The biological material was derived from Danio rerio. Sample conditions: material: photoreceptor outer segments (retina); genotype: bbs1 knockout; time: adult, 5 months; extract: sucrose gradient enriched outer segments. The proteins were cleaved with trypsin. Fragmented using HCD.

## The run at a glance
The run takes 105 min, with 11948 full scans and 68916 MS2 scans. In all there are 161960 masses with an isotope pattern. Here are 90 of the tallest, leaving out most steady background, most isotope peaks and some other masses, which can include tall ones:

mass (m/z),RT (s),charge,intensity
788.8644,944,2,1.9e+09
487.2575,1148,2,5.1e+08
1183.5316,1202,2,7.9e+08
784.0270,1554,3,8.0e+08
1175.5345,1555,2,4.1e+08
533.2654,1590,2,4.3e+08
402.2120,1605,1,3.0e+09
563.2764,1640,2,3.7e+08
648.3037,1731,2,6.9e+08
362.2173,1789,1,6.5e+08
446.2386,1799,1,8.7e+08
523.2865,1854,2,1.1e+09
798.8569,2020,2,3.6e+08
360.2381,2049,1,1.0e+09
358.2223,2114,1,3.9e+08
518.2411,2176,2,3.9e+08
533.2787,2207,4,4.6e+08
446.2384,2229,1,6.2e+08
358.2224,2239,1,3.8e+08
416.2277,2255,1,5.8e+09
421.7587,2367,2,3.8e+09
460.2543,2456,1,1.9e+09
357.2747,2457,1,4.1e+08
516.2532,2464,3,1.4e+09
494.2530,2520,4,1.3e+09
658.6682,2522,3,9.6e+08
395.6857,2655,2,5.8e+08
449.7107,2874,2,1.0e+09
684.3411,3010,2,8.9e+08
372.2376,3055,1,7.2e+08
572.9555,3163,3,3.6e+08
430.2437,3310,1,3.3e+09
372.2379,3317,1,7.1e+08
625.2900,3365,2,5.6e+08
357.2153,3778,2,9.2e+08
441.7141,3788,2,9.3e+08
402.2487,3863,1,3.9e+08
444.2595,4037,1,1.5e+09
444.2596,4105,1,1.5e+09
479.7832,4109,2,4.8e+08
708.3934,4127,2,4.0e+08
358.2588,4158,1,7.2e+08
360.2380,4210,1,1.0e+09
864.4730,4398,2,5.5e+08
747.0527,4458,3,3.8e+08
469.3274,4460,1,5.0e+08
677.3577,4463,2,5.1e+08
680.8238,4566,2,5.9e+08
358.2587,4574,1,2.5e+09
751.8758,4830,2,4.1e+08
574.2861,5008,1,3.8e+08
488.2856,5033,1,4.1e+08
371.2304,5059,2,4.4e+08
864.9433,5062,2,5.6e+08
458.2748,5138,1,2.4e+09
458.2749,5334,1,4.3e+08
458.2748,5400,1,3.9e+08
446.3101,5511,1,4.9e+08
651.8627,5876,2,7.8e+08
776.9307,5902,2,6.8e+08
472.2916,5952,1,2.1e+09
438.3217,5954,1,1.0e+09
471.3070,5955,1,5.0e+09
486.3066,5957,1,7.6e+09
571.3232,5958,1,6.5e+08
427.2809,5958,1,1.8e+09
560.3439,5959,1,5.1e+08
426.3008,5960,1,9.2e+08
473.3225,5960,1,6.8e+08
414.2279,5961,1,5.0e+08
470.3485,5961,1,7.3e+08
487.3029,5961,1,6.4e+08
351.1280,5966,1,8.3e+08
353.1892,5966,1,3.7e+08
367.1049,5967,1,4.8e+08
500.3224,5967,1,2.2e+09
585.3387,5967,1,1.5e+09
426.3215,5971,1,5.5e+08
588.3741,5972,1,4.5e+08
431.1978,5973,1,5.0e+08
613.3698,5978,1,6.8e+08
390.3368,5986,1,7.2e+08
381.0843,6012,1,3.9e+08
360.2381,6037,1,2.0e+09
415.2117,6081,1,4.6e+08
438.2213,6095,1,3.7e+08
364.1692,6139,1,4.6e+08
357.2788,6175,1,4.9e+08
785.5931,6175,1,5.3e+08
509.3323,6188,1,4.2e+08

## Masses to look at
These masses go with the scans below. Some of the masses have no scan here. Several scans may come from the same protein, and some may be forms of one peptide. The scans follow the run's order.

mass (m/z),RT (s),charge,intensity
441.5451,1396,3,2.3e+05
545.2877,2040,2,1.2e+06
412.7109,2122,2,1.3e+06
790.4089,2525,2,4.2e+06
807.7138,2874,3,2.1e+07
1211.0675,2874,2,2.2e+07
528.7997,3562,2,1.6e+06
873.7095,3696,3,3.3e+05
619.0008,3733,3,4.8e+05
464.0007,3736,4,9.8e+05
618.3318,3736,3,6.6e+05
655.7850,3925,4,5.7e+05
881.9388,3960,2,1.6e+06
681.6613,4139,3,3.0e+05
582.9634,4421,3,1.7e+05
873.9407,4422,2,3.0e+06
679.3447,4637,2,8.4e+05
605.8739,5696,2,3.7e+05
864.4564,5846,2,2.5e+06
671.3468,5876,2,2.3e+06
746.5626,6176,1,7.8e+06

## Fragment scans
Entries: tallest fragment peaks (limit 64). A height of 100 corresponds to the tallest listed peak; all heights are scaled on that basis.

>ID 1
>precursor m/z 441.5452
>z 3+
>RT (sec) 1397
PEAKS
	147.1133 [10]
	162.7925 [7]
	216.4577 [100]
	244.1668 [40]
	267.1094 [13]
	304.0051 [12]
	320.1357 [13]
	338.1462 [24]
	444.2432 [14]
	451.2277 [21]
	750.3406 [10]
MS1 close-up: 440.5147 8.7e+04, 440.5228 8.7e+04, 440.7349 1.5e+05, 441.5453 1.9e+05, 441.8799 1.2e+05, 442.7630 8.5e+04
Best match: EHALPSDEAEPK
Assignment confidence: 0.99
Source protein: non-specific serine/threonine protein kinase (slka, F1Q5H3)
Fragment annotation: [(147.1133, "y1"), (244.1668, "y2"), (267.1094, "b2"), (320.1357, "b3-H2O"), (338.1462, "b3"), (444.2432, "y4"), (451.2277, "b4"), (750.3406, "b7")]

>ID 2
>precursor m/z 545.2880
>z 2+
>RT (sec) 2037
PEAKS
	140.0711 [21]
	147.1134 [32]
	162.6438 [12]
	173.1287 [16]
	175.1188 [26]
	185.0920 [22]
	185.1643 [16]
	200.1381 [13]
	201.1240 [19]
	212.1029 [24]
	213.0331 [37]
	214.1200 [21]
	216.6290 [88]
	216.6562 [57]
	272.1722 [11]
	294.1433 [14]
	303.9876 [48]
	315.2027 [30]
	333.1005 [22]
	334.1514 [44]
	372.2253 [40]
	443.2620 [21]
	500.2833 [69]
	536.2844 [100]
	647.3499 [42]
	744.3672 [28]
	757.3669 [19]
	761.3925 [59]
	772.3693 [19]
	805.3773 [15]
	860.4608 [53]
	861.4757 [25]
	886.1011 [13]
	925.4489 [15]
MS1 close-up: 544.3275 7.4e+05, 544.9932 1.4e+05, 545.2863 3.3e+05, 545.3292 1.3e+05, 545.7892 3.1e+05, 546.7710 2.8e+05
Best match: QTVNFGAGPAK
Assignment confidence: 0.99
Source protein: Phosphoserine aminotransferase (psat1, Q803I7)
Fragment annotation: [(147.1134, "y1"), (200.1381, "y2-H2O"), (201.1240, "y2-NH3"), (212.1029, "b2-H2O"), (214.1200, "internal-VN"), (315.2027, "y3"), (372.2253, "y4"), (443.2620, "y5"), (500.2833, "y6"), (536.2844, "precursor-H2O 2+"), (647.3499, "y7"), (744.3672, "y8-NH3"), (757.3669, "b8-H2O"), (761.3925, "y8"), (860.4608, "y9"), (925.4489, "b10-H2O")]

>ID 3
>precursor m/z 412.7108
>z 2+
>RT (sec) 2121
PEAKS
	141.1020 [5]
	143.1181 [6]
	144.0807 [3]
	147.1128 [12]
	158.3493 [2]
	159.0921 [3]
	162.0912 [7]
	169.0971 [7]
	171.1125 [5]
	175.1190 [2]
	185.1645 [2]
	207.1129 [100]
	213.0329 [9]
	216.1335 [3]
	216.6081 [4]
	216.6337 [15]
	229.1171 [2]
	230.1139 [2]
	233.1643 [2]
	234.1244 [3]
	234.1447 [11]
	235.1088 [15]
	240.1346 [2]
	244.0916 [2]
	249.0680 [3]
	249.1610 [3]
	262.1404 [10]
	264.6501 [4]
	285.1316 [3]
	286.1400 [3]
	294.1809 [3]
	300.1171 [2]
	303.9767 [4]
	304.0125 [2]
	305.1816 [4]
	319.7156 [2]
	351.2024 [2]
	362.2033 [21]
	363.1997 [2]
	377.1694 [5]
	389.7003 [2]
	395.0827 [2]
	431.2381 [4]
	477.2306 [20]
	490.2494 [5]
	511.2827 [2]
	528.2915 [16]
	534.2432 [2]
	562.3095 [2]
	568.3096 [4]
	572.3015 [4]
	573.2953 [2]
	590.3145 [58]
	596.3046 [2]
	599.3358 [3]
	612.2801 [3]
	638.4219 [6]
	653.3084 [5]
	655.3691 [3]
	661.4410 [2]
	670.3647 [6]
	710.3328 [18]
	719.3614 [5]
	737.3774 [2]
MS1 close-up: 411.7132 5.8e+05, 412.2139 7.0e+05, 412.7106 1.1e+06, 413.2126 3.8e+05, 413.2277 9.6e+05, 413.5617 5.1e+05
Best match: SFLDGASK
Assignment confidence: 0.99
Source protein: Phosphoserine aminotransferase (psat1, Q803I7)
Fragment annotation: [(147.1128, "y1"), (207.1129, "a2"), (216.1335, "y2-H2O"), (229.1171, "internal-LD"), (230.1139, "y5-H2O 2+"), (234.1447, "y2"), (235.1088, "b2"), (244.0916, "internal-DGA"), (286.1400, "internal-LDG"), (305.1816, "y3"), (362.2033, "y4"), (477.2306, "y5"), (572.3015, "y6-H2O"), (590.3145, "y6"), (737.3774, "y7")]

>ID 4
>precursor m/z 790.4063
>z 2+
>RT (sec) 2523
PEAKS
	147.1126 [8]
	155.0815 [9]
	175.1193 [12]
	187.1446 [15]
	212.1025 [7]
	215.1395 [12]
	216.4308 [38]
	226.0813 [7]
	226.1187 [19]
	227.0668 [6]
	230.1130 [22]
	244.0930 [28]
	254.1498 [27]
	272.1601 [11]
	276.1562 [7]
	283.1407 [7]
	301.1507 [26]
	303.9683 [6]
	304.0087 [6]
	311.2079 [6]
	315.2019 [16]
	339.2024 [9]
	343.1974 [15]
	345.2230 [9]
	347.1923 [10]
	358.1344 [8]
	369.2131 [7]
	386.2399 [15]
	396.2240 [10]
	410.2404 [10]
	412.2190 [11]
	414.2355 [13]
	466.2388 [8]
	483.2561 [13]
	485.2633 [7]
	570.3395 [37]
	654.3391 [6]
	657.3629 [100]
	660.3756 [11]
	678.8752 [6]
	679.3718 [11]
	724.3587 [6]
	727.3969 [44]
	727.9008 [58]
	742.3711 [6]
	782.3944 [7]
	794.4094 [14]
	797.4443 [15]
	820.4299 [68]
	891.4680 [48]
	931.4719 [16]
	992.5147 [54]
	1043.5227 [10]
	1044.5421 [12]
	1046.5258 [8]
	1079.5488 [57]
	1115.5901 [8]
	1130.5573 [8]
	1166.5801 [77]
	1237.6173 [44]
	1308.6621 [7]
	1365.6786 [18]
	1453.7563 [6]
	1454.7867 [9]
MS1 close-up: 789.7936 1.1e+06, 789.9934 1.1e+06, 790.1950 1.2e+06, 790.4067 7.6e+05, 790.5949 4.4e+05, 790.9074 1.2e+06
Best match: LTGAASSTAYSPQGLR
Assignment confidence: 0.99
Source protein: Cytochrome c oxidase subunit 7A2-like, mitochondrial (cox7a2l, Q7SXI1)
Fragment annotation: [(175.1193, "y1"), (187.1446, "a2"), (212.1025, "internal-TGA-H2O"), (215.1395, "b2"), (226.1187, "internal-PQ"), (230.1130, "internal-TGA"), (254.1498, "b3-H2O"), (272.1601, "b3"), (283.1407, "internal-PQG"), (301.1507, "internal-TGAA"), (315.2019, "a4"), (343.1974, "b4"), (345.2230, "y3"), (386.2399, "a5"), (396.2240, "b5-H2O"), (414.2355, "b5"), (483.2561, "b6-H2O"), (570.3395, "y5"), (657.3629, "y6"), (742.3711, "b9-H2O"), (820.4299, "y7"), (891.4680, "y8"), (992.5147, "y9"), (1079.5488, "y10"), (1166.5801, "y11"), (1237.6173, "y12"), (1308.6621, "y13"), (1365.6786, "y14")]

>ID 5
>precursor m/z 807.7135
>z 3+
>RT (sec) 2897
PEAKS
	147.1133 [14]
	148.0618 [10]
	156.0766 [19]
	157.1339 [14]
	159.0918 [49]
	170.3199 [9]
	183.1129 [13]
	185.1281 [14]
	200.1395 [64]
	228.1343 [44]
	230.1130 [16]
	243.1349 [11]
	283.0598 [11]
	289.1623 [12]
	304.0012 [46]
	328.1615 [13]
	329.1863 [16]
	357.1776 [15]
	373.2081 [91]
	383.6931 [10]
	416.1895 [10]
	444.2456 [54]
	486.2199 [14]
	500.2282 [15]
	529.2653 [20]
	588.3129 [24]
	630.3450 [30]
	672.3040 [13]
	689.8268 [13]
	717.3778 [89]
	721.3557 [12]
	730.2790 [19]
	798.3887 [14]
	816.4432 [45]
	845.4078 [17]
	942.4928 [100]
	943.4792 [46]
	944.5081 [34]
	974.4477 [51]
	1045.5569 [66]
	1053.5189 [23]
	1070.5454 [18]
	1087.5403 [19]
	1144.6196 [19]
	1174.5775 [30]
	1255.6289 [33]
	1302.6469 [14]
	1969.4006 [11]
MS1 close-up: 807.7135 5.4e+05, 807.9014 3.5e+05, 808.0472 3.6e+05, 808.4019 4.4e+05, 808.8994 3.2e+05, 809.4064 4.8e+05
Best match: NIEEDEASSSSQVTQVSSVAPEK
Assignment confidence: 0.99
Source protein: Opsin-1, short-wave-sensitive 2 (opn1sw2, Q9W6A8)
Fragment annotation: [(147.1133, "y1"), (200.1395, "a2"), (228.1343, "b2"), (230.1130, "internal-TQ"), (243.1349, "internal-IE"), (357.1776, "b3"), (373.2081, "y3"), (444.2456, "y4"), (486.2199, "b4"), (630.3450, "y6"), (717.3778, "y7"), (816.4432, "y8"), (944.5081, "y9"), (1045.5569, "y10"), (1144.6196, "y11")]
Probably mixed in: AIEQSIEQEEGLNR [z=2] - b2 185.1281, y2 289.1623, b5 529.2653, y5 588.3129, y7 845.4078, y8 974.4477, y9 1087.5403, y10 1174.5775

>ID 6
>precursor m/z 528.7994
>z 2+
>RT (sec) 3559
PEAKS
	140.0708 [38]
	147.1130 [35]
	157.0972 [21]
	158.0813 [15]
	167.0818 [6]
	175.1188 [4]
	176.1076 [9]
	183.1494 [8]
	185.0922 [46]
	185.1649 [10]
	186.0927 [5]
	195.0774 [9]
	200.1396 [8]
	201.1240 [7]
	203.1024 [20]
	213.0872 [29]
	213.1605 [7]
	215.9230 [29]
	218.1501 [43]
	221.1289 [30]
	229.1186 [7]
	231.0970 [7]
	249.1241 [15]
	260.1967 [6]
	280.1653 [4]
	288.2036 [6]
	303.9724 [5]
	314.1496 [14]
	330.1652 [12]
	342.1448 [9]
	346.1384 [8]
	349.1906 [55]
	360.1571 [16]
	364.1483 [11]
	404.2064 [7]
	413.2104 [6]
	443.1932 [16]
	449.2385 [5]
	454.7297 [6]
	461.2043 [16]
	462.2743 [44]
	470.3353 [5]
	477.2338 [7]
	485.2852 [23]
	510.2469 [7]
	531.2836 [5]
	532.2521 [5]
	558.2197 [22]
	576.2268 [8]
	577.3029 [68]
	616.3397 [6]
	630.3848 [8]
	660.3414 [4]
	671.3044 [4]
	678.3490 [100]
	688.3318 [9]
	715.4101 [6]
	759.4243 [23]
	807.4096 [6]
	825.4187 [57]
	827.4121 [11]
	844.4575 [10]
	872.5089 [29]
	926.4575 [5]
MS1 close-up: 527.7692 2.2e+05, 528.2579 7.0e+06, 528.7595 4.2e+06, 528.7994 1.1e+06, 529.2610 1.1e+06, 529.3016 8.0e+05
Best match: SPLEQELLK
Assignment confidence: 0.99
Source protein: Actin-associated protein FAM107A (LOC555793, A0A8M9PN76)
Fragment annotation: [(147.1130, "y1"), (157.0972, "a2"), (167.0818, "b2-H2O"), (185.0922, "b2"), (260.1967, "y2"), (280.1653, "b3-H2O"), (485.2852, "y8 2+"), (630.3848, "y5"), (759.4243, "y6"), (872.5089, "y7")]
Probably mixed in: ETFTDIMAK [z=2] - y2 218.1501, b2 231.0970, y3 349.1906, y4 462.2743, y5 577.3029, y6 678.3490, y7 825.4187

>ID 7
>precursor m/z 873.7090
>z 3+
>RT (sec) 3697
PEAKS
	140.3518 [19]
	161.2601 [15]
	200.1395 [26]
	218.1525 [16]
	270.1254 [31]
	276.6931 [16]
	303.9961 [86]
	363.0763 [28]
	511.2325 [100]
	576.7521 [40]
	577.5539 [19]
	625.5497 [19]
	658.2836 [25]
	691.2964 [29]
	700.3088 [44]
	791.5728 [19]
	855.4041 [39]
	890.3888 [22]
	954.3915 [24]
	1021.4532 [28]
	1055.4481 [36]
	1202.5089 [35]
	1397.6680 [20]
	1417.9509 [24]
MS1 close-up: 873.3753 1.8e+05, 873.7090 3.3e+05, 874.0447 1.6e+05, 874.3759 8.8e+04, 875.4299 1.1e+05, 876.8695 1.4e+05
Best match: NLQHHNYNMYTFTDM[Oxidation]DVEMAK picked at isotope +1
Assignment confidence: 0.55
Alternatives: NLQHHNYNMYTFTDMDVEM[Oxidation]AK picked at isotope +1 (prob. 0.35)
The peaks do not settle the modification site.
Source protein: NADH dehydrogenase [ubiquinone] flavoprotein 3, mitochondrial isoform X1 (ndufv3, A0A8M3BCF6)
Fragment annotation (first sequence): [(200.1395, "a2"), (218.1525, "y2"), (511.2325, "b8 2+"), (576.7521, "b9 2+"), (658.2836, "b10 2+"), (700.3088, "b11-NH3 2+"), (890.3888, "b14 2+"), (954.3915, "y8"), (1021.4532, "b8"), (1055.4481, "y9"), (1202.5089, "y10")]

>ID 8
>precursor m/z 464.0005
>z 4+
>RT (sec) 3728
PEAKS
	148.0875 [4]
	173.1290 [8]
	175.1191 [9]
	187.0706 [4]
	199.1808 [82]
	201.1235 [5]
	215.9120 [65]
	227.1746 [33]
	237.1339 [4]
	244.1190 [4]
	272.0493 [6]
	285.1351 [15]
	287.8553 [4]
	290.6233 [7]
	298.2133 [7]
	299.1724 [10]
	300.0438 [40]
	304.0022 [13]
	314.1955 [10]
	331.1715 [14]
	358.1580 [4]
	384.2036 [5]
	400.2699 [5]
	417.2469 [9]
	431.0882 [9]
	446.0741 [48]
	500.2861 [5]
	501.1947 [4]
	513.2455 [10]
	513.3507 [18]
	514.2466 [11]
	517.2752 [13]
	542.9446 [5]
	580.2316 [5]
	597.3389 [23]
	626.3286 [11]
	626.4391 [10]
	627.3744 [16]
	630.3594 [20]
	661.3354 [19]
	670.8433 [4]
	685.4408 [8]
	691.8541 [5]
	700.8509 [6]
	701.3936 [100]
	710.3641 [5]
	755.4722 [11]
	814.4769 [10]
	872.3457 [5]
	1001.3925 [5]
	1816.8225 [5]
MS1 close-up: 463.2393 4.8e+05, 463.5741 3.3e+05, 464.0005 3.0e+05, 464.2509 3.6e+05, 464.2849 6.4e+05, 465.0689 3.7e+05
Best match: LLPEHTDYEELIRPK
Assignment confidence: 0.90
Source protein: Actin-associated protein FAM107A (LOC555793, A0A8M9PN76)
Fragment annotation: [(199.1808, "a2"), (227.1746, "b2"), (400.2699, "y3"), (513.3507, "y4"), (542.9446, "y13 3+"), (626.4391, "y5"), (691.8541, "y11-H2O 2+"), (700.8509, "y11 2+"), (755.4722, "y6")]
Probably mixed in: FHVEITPM[Oxidation]LER [z=3] - y1 175.1191, b2 285.1351, b3 384.2036, y3 417.2469, b4 513.2455, b5 626.3286, y5 661.3354

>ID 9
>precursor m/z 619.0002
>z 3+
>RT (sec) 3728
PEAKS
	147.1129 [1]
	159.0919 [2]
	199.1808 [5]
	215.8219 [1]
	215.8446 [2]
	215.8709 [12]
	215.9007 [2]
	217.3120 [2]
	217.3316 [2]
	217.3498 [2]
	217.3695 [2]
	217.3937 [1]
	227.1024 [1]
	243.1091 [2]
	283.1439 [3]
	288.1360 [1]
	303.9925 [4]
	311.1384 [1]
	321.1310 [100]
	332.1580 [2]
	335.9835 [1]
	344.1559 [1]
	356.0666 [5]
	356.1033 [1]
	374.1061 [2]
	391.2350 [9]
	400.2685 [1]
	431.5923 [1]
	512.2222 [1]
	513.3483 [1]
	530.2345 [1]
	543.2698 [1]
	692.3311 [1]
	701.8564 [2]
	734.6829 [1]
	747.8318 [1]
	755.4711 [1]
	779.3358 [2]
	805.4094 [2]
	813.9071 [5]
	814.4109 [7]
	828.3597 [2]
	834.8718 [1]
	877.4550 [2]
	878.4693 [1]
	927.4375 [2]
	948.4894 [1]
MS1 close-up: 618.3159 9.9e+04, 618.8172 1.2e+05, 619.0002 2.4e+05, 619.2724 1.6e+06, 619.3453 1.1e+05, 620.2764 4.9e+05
Best match: LLPEHTDYEELIRPK picked at isotope +2
Assignment confidence: 0.80
Source protein: Actin-associated protein FAM107A (LOC555793, A0A8M9PN76), if the peptide is right
Fragment annotation: [(147.1129, "y1"), (199.1808, "a2"), (400.2685, "y3"), (513.3483, "y4"), (755.4711, "y6"), (805.4094, "b13 2+"), (813.9071, "y13 2+"), (814.4109, "y13 2+ M+1")]

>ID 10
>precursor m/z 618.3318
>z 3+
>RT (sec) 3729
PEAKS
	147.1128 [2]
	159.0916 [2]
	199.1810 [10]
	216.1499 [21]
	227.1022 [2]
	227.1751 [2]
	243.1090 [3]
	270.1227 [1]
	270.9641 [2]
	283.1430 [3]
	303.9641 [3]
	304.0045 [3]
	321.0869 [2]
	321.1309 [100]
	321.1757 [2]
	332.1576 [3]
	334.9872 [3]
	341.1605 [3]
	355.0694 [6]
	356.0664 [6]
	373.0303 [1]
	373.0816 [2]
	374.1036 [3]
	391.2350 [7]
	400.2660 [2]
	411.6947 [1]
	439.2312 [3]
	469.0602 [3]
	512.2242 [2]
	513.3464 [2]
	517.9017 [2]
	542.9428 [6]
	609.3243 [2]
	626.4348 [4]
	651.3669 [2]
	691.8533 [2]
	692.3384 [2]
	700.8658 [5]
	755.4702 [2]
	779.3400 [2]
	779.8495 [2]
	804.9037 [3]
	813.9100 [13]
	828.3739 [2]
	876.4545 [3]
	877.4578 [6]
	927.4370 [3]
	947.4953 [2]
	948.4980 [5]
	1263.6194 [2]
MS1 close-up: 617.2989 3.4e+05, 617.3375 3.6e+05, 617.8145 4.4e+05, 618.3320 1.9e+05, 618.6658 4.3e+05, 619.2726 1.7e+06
Same neutral mass as scan 8, in a different charge state and at about the same time. Recurring here: scan 8's b2, y3, y4, y5, y6, y11 2+ and y13 3+.
Best match: LLPEHTDYEELIRPK
Assignment confidence: 0.99
Source protein: Actin-associated protein FAM107A (LOC555793, A0A8M9PN76)
Fragment annotation: [(147.1128, "y1"), (199.1810, "a2"), (227.1751, "b2"), (400.2660, "y3"), (513.3464, "y4"), (542.9428, "y13 3+"), (626.4348, "y5"), (691.8533, "y11-H2O 2+"), (700.8658, "y11 2+"), (755.4702, "y6"), (804.9037, "y13-H2O 2+"), (813.9100, "y13 2+")]

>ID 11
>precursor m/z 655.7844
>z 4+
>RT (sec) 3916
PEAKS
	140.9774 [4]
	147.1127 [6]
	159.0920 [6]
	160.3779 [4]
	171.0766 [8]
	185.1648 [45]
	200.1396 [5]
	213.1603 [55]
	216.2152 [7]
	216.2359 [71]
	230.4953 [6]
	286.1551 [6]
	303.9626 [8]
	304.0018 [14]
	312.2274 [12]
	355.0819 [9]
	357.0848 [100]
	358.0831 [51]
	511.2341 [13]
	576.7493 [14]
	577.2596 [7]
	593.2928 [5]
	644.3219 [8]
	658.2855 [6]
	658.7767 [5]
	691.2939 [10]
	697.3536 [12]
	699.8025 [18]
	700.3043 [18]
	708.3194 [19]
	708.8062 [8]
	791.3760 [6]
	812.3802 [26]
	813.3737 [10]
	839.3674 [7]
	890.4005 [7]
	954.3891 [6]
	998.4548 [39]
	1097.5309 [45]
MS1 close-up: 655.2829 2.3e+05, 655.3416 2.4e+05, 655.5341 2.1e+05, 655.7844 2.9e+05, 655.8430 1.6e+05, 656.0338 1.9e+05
Best match: NLQHHNYNMYTFTDMDVEM[Oxidation]AK picked at isotope +2
Assignment confidence: 0.90
Source protein: NADH dehydrogenase [ubiquinone] flavoprotein 3, mitochondrial isoform X1 (ndufv3, A0A8M3BCF6)
Fragment annotation: [(147.1127, "y1"), (200.1396, "a2"), (511.2341, "b8 2+"), (576.7493, "b9 2+"), (593.2928, "y5"), (644.3219, "y6-CH4SO"), (658.2855, "b10 2+"), (691.2939, "y6-NH3"), (699.8025, "b11-H2O 2+"), (700.3043, "b11-NH3 2+"), (708.3194, "y6"), (708.8062, "b11 2+"), (839.3674, "y7"), (890.4005, "b7-NH3"), (954.3891, "y8")]

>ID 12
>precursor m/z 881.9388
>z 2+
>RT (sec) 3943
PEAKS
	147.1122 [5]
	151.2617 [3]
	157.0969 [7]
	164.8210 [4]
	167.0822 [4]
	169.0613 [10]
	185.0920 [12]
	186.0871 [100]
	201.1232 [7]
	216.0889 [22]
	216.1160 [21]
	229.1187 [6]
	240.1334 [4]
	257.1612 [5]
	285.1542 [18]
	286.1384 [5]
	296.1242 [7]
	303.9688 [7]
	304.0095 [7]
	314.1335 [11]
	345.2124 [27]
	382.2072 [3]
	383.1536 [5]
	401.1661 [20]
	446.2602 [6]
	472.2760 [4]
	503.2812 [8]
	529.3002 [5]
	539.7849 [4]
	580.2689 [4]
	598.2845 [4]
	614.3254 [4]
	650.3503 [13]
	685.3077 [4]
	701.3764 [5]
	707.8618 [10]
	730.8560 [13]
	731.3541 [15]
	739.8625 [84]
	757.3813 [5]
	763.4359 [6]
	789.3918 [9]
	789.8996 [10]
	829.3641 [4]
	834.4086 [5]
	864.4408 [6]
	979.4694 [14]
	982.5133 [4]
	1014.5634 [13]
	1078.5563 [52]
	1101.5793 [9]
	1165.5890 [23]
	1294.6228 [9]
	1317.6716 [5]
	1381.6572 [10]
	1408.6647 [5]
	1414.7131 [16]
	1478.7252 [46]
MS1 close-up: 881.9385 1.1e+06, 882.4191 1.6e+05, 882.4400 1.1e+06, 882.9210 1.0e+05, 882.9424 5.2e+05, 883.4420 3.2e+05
Best match: ANVPSESPAM[Oxidation]IFGTPTK
Assignment confidence: 0.99
Source protein: Cytochrome c oxidase subunit 7A2-like, mitochondrial (cox7a2l, Q7SXI1)
Fragment annotation: [(147.1122, "y1"), (157.0969, "internal-PS-CO"), (167.0822, "internal-PS-H2O"), (169.0613, "b2-NH3"), (185.0920, "internal-PS"), (186.0871, "b2"), (257.1612, "a3"), (285.1542, "b3"), (296.1242, "internal-PSE-H2O"), (314.1335, "internal-PSE"), (345.2124, "y3"), (382.2072, "b4"), (401.1661, "internal-PSES"), (446.2602, "y4"), (503.2812, "y5"), (539.7849, "y10 2+"), (580.2689, "b6-H2O"), (598.2845, "b6"), (650.3503, "y6"), (685.3077, "b7"), (707.8618, "y14-CH4SO 2+"), (730.8560, "y14-H2O 2+"), (731.3541, "y14-NH3 2+"), (739.8625, "y14 2+"), (763.4359, "y7"), (789.3918, "y15 2+"), (789.8996, "y15 2+ M+1"), (1014.5634, "y10-CH4SO"), (1078.5563, "y10"), (1165.5890, "y11"), (1294.6228, "y12"), (1317.6716, "y13-CH4SO"), (1381.6572, "y13"), (1414.7131, "y14-CH4SO"), (1478.7252, "y14")]
Probably mixed in: DLGADDVVDYTAGPVEK [z=2] - b2 229.1187, b3 286.1384, y4 472.2760, y5 529.3002, y7 701.3764, y8 864.4408, y9 979.4694

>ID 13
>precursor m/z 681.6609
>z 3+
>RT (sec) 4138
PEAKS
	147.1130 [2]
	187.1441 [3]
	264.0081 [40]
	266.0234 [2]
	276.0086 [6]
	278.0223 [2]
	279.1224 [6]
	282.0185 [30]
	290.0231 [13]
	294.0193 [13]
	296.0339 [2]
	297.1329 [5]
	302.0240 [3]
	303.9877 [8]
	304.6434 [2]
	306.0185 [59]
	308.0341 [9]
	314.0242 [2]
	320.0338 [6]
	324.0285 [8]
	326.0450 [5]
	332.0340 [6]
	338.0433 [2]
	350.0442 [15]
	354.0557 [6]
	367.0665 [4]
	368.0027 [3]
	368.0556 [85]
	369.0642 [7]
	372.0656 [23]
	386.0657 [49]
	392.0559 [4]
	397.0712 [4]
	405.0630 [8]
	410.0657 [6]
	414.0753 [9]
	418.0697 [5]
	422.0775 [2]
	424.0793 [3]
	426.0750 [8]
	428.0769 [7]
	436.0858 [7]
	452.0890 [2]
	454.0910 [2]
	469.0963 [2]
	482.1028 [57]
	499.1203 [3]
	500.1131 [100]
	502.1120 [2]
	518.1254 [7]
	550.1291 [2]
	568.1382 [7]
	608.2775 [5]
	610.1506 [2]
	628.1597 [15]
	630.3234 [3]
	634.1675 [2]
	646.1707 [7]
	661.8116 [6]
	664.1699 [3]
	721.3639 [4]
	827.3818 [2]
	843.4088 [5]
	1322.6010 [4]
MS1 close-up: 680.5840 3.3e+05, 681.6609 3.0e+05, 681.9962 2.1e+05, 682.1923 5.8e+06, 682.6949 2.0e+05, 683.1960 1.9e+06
Best match: SHSAPQIPEDDIDQYLSK
Assignment confidence: 0.60
Source protein: Nuclear protein localization protein 4 homolog (nploc4, Q7ZVI8), if the peptide is right
Fragment annotation: [(147.1130, "y1"), (304.6434, "b6 2+"), (608.2775, "b6"), (661.8116, "y11 2+"), (721.3639, "b7"), (1322.6010, "y11")]

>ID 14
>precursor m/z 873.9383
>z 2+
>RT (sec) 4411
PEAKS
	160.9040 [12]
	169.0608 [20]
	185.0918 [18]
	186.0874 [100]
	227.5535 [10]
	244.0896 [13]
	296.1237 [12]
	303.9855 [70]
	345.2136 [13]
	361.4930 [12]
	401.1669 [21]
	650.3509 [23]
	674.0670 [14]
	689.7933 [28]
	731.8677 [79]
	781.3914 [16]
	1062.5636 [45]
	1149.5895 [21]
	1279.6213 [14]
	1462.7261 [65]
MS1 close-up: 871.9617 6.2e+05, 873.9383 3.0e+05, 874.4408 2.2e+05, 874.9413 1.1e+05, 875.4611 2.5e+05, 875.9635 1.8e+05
Against scan 12, this peptide measures about 16.00 Da lighter. The peaks in common include that scan's b2, y3 and y6. Shifted by that mass, divided by the ion's charge: that scan's y10 to 1062.5636, y11 to 1149.5895, y14 to 1462.7261, y14 2+ to 731.8677.
Best match: ANVPSESPAMIFGTPTK
Assignment confidence: 0.90
Source protein: Cytochrome c oxidase subunit 7A2-like, mitochondrial (cox7a2l, Q7SXI1)
Fragment annotation: [(169.0608, "b2-NH3"), (185.0918, "internal-PS"), (186.0874, "b2"), (345.2136, "y3"), (401.1669, "internal-PSES"), (650.3509, "y6"), (731.8677, "y14 2+"), (1062.5636, "y10"), (1149.5895, "y11"), (1462.7261, "y14")]

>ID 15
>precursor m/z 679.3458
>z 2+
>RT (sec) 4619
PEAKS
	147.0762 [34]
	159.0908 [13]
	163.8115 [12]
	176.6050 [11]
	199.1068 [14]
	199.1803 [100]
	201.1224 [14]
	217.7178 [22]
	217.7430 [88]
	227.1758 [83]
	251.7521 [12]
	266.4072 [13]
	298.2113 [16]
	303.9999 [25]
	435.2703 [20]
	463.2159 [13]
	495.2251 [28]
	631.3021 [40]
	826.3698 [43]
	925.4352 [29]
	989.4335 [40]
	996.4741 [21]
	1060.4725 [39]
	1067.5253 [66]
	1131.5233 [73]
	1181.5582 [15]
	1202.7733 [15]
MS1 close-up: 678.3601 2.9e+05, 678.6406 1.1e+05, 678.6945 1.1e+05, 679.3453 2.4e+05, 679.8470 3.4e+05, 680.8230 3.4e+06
Best match: ILAAYM[Oxidation]EDFLR
Assignment confidence: 0.99
Source protein: Phosphoserine aminotransferase (psat1, Q803I7)
Fragment annotation: [(199.1803, "a2"), (227.1758, "b2"), (298.2113, "b3"), (435.2703, "y3"), (495.2251, "y7 2+"), (826.3698, "y6"), (925.4352, "y7-CH4SO"), (989.4335, "y7"), (996.4741, "y8-CH4SO"), (1060.4725, "y8"), (1131.5233, "y9")]

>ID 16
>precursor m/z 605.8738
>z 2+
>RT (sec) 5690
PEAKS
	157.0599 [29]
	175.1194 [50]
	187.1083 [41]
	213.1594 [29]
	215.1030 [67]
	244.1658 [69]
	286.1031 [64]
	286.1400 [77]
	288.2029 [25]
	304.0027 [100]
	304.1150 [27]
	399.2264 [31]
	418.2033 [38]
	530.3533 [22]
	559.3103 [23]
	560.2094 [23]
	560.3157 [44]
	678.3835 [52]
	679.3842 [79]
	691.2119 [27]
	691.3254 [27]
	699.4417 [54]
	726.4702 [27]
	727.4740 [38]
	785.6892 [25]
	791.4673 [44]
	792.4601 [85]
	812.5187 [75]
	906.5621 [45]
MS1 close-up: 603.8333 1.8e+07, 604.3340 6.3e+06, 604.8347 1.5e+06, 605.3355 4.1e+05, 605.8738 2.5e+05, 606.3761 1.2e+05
Best match: DVALLLTQIPK
Assignment confidence: 0.99
Source protein: Lipase (lipf, Q7ZTR9)
Fragment annotation: [(187.1083, "a2"), (215.1030, "b2"), (244.1658, "y2"), (286.1400, "b3"), (399.2264, "b4"), (699.4417, "y6"), (812.5187, "y7")]

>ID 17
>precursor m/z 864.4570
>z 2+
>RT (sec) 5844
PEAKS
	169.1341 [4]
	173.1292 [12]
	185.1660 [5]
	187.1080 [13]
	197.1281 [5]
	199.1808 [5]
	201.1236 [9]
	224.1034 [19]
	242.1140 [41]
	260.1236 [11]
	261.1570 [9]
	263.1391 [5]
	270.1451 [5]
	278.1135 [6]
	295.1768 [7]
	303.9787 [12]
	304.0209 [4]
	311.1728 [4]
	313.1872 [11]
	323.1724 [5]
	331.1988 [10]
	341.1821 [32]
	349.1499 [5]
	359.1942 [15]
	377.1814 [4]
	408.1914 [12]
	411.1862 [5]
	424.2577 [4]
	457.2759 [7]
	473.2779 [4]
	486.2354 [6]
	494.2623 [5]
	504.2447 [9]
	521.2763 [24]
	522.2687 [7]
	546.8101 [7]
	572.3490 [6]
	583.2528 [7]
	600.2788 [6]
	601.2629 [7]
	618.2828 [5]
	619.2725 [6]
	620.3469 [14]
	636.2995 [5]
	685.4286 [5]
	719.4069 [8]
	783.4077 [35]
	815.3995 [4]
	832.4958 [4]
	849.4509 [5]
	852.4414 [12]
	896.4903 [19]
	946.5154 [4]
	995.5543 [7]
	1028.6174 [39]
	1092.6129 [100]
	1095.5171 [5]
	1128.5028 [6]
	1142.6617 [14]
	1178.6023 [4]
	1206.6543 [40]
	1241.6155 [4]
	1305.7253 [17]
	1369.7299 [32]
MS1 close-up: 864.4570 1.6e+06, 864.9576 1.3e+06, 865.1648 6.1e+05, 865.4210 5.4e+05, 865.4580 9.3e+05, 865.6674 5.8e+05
Best match: ASTVYNPVIYVLM[Oxidation]NK
Assignment confidence: 0.99
Source protein: Opsin-1, short-wave-sensitive 2 (opn1sw2, Q9W6A8)
Fragment annotation: [(169.1341, "internal-PV-CO"), (173.1292, "internal-TV-CO"), (197.1281, "internal-PV"), (201.1236, "internal-TV"), (242.1140, "b3-H2O"), (260.1236, "b3"), (261.1570, "y2"), (263.1391, "internal-VY"), (278.1135, "internal-YN"), (311.1728, "internal-NPV"), (331.1988, "a4"), (341.1821, "b4-H2O"), (359.1942, "b4"), (377.1814, "internal-VYN"), (408.1914, "y3"), (424.2577, "internal-NPVI"), (457.2759, "y4-CH4SO"), (473.2779, "internal-PVIY"), (504.2447, "b5-H2O"), (521.2763, "y4"), (546.8101, "y9 2+"), (572.3490, "internal-PVIYV"), (618.2828, "b6-H2O"), (619.2725, "b6-NH3"), (620.3469, "y5"), (636.2995, "b6"), (685.4286, "internal-PVIYVL"), (719.4069, "y6-CH4SO"), (783.4077, "y6"), (815.3995, "b8-NH3"), (832.4958, "y7-CH4SO"), (896.4903, "y7"), (995.5543, "y8"), (1028.6174, "y9-CH4SO"), (1092.6129, "y9"), (1142.6617, "y10-CH4SO"), (1206.6543, "y10"), (1305.7253, "y11-CH4SO"), (1369.7299, "y11")]

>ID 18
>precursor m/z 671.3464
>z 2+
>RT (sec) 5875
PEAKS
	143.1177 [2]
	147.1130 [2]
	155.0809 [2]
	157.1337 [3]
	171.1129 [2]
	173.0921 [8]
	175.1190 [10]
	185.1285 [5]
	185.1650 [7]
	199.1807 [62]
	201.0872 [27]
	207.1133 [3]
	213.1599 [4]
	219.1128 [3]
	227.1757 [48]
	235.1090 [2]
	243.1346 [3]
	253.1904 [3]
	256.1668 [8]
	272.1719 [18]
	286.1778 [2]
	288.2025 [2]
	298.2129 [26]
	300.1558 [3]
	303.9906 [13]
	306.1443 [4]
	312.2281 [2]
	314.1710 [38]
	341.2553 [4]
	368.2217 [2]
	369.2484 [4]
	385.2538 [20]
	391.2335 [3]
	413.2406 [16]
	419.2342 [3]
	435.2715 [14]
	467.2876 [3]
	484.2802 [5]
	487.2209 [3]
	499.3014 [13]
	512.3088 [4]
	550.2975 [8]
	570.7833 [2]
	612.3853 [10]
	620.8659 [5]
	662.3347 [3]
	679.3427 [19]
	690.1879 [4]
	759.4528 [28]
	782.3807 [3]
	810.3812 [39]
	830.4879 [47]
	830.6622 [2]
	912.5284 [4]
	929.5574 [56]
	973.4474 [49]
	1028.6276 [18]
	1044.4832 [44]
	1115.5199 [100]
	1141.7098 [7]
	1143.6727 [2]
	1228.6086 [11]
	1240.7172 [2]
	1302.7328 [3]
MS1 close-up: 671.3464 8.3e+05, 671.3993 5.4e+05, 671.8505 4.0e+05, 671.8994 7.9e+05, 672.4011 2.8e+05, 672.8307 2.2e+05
Compared with scan 15, the neutral mass is about 16.00 Da lighter. Shared peaks include that scan's b2, b3 and y3. Moved by the same mass, divided by the ion's charge: that scan's y6 to 810.3812, y7 to 973.4474, y7 2+ to 487.2209, y8 to 1044.4832, y9 to 1115.5199.
Best match: ILAAYMEDFLR
Assignment confidence: 0.99
Source protein: Phosphoserine aminotransferase (psat1, Q803I7)
Fragment annotation: [(157.1337, "internal-LA-CO"), (175.1190, "y1"), (185.1285, "internal-LA"), (199.1807, "a2"), (207.1133, "internal-AY-CO"), (227.1757, "b2"), (235.1090, "internal-AY"), (256.1668, "internal-LAA"), (288.2025, "y2"), (298.2129, "b3"), (306.1443, "internal-AAY"), (341.2553, "a4"), (369.2484, "b4"), (435.2715, "y3"), (487.2209, "y7 2+"), (550.2975, "y4"), (679.3427, "y5"), (810.3812, "y6"), (973.4474, "y7"), (1044.4832, "y8"), (1115.5199, "y9"), (1228.6086, "y10")]

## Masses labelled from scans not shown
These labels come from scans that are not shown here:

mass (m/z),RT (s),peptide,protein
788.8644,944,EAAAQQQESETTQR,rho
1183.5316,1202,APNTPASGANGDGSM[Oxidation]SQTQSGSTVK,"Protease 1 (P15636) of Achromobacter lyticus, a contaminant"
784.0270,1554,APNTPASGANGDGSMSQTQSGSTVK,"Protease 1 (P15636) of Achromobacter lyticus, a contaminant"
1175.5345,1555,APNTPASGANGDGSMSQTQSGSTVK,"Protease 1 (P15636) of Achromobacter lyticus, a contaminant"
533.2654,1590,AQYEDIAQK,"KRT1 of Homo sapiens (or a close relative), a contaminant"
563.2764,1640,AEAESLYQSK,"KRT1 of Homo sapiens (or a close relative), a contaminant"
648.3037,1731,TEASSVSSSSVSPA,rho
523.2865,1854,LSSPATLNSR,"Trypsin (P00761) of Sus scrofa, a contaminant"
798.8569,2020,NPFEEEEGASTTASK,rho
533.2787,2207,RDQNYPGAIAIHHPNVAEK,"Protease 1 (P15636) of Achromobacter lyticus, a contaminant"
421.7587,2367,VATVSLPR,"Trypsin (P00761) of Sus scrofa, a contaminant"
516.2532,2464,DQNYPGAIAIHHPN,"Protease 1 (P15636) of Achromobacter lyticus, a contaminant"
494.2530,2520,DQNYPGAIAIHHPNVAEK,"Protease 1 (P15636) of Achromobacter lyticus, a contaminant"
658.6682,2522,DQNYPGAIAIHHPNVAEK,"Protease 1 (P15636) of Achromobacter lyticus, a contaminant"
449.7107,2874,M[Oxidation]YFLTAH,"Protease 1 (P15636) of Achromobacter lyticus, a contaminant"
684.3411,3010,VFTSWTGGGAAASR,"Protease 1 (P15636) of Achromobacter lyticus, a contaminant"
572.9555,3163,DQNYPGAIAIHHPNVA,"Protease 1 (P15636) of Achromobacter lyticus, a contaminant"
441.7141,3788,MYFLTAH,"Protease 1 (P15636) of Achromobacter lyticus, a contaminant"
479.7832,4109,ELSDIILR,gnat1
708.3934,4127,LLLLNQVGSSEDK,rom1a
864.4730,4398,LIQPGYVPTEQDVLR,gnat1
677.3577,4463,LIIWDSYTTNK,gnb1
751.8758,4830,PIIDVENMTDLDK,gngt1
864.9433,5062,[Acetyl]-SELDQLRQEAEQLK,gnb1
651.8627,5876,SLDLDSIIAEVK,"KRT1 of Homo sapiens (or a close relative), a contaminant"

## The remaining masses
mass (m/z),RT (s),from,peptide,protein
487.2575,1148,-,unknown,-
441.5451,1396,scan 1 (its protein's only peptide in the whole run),EHALPSDEAEPK,slka (rests on one peptide)
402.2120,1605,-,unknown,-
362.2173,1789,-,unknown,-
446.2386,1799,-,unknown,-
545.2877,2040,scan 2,QTVNFGAGPAK,psat1
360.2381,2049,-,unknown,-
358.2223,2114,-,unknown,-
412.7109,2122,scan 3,SFLDGASK,psat1
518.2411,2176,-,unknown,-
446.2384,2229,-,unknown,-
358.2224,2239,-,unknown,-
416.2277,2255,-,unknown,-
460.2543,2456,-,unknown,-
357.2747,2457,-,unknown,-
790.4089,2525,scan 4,LTGAASSTAYSPQGLR,cox7a2l
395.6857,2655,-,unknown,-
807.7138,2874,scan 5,NIEEDEASSSSQVTQVSSVAPEK,opn1sw2
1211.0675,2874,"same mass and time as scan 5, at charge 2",NIEEDEASSSSQVTQVSSVAPEK,opn1sw2
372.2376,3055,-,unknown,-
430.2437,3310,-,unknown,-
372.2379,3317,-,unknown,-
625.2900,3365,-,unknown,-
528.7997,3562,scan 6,SPLEQELLK,Actin-associated protein FAM107A (A0A8M9PN76)
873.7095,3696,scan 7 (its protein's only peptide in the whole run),NLQHHNYNMYTFTDM[Oxidation]DVEMAK picked at isotope +1 (site uncertain),ndufv3 (rests on one peptide)
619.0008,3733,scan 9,LLPEHTDYEELIRPK picked at isotope +2 (uncertain),"Actin-associated protein FAM107A (A0A8M9PN76), if the peptide is right"
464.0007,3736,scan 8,LLPEHTDYEELIRPK,Actin-associated protein FAM107A (A0A8M9PN76)
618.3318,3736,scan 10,LLPEHTDYEELIRPK,Actin-associated protein FAM107A (A0A8M9PN76)
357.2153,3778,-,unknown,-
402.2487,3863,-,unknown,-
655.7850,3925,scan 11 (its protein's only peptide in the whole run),NLQHHNYNMYTFTDMDVEM[Oxidation]AK picked at isotope +2,ndufv3 (rests on one peptide)
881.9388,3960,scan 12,ANVPSESPAM[Oxidation]IFGTPTK,cox7a2l
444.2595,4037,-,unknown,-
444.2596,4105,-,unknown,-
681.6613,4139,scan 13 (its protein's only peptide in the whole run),SHSAPQIPEDDIDQYLSK (uncertain),"nploc4, if the peptide is right (rests on one peptide)"
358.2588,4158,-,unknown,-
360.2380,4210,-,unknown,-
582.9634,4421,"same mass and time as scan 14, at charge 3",ANVPSESPAMIFGTPTK,cox7a2l
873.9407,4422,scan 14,ANVPSESPAMIFGTPTK,cox7a2l
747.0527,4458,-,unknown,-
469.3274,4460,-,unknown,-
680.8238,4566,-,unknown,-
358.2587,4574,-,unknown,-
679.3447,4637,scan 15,ILAAYM[Oxidation]EDFLR,psat1
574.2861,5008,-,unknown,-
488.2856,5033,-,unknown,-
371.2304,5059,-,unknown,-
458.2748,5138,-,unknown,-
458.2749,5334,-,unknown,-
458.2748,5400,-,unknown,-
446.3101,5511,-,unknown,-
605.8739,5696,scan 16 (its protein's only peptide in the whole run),DVALLLTQIPK,lipf (rests on one peptide)
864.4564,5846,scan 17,ASTVYNPVIYVLM[Oxidation]NK,opn1sw2
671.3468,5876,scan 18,ILAAYMEDFLR,psat1
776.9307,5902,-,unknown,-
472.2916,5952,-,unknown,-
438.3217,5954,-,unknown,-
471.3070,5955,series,"likely a PEG-type polymer or detergent, one of a series with steps of C2H4O",-
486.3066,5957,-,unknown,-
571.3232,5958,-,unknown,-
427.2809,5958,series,"likely a PEG-type polymer or detergent, one of a series with steps of C2H4O",-
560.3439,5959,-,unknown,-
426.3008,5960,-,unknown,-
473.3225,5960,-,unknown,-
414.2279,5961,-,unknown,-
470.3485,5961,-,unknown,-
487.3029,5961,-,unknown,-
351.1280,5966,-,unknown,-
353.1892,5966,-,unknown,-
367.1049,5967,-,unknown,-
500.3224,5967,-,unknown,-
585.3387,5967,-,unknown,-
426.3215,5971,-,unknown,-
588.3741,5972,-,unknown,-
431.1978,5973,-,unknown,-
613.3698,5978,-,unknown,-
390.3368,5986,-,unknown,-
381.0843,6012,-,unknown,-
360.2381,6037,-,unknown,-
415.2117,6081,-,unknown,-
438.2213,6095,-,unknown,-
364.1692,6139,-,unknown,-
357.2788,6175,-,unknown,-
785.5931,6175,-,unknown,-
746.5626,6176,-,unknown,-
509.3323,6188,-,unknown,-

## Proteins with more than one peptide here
- Scans 2, 3, 15 and 18: 3 peptides of Phosphoserine aminotransferase (psat1, Q803I7). These scans cover residues 5-15, 318-325 and 355-365 of its 368 residues.
- Scans 4, 12 and 14: 2 peptides of Cytochrome c oxidase subunit 7A2-like, mitochondrial (cox7a2l, Q7SXI1). These scans cover residues 12-44 of its 115 residues.
- Scans 5 and 17: 2 peptides of Opsin-1, short-wave-sensitive 2 (opn1sw2, Q9W6A8). These scans cover residues 304-318 and 332-354 of its 354 residues.
- Scans 6, 8 and 10: 2 peptides of Actin-associated protein FAM107A (LOC555793, A0A8M9PN76). These scans cover residues 110-124 and 183-191 of its 236 residues. Scan 9 may belong here too.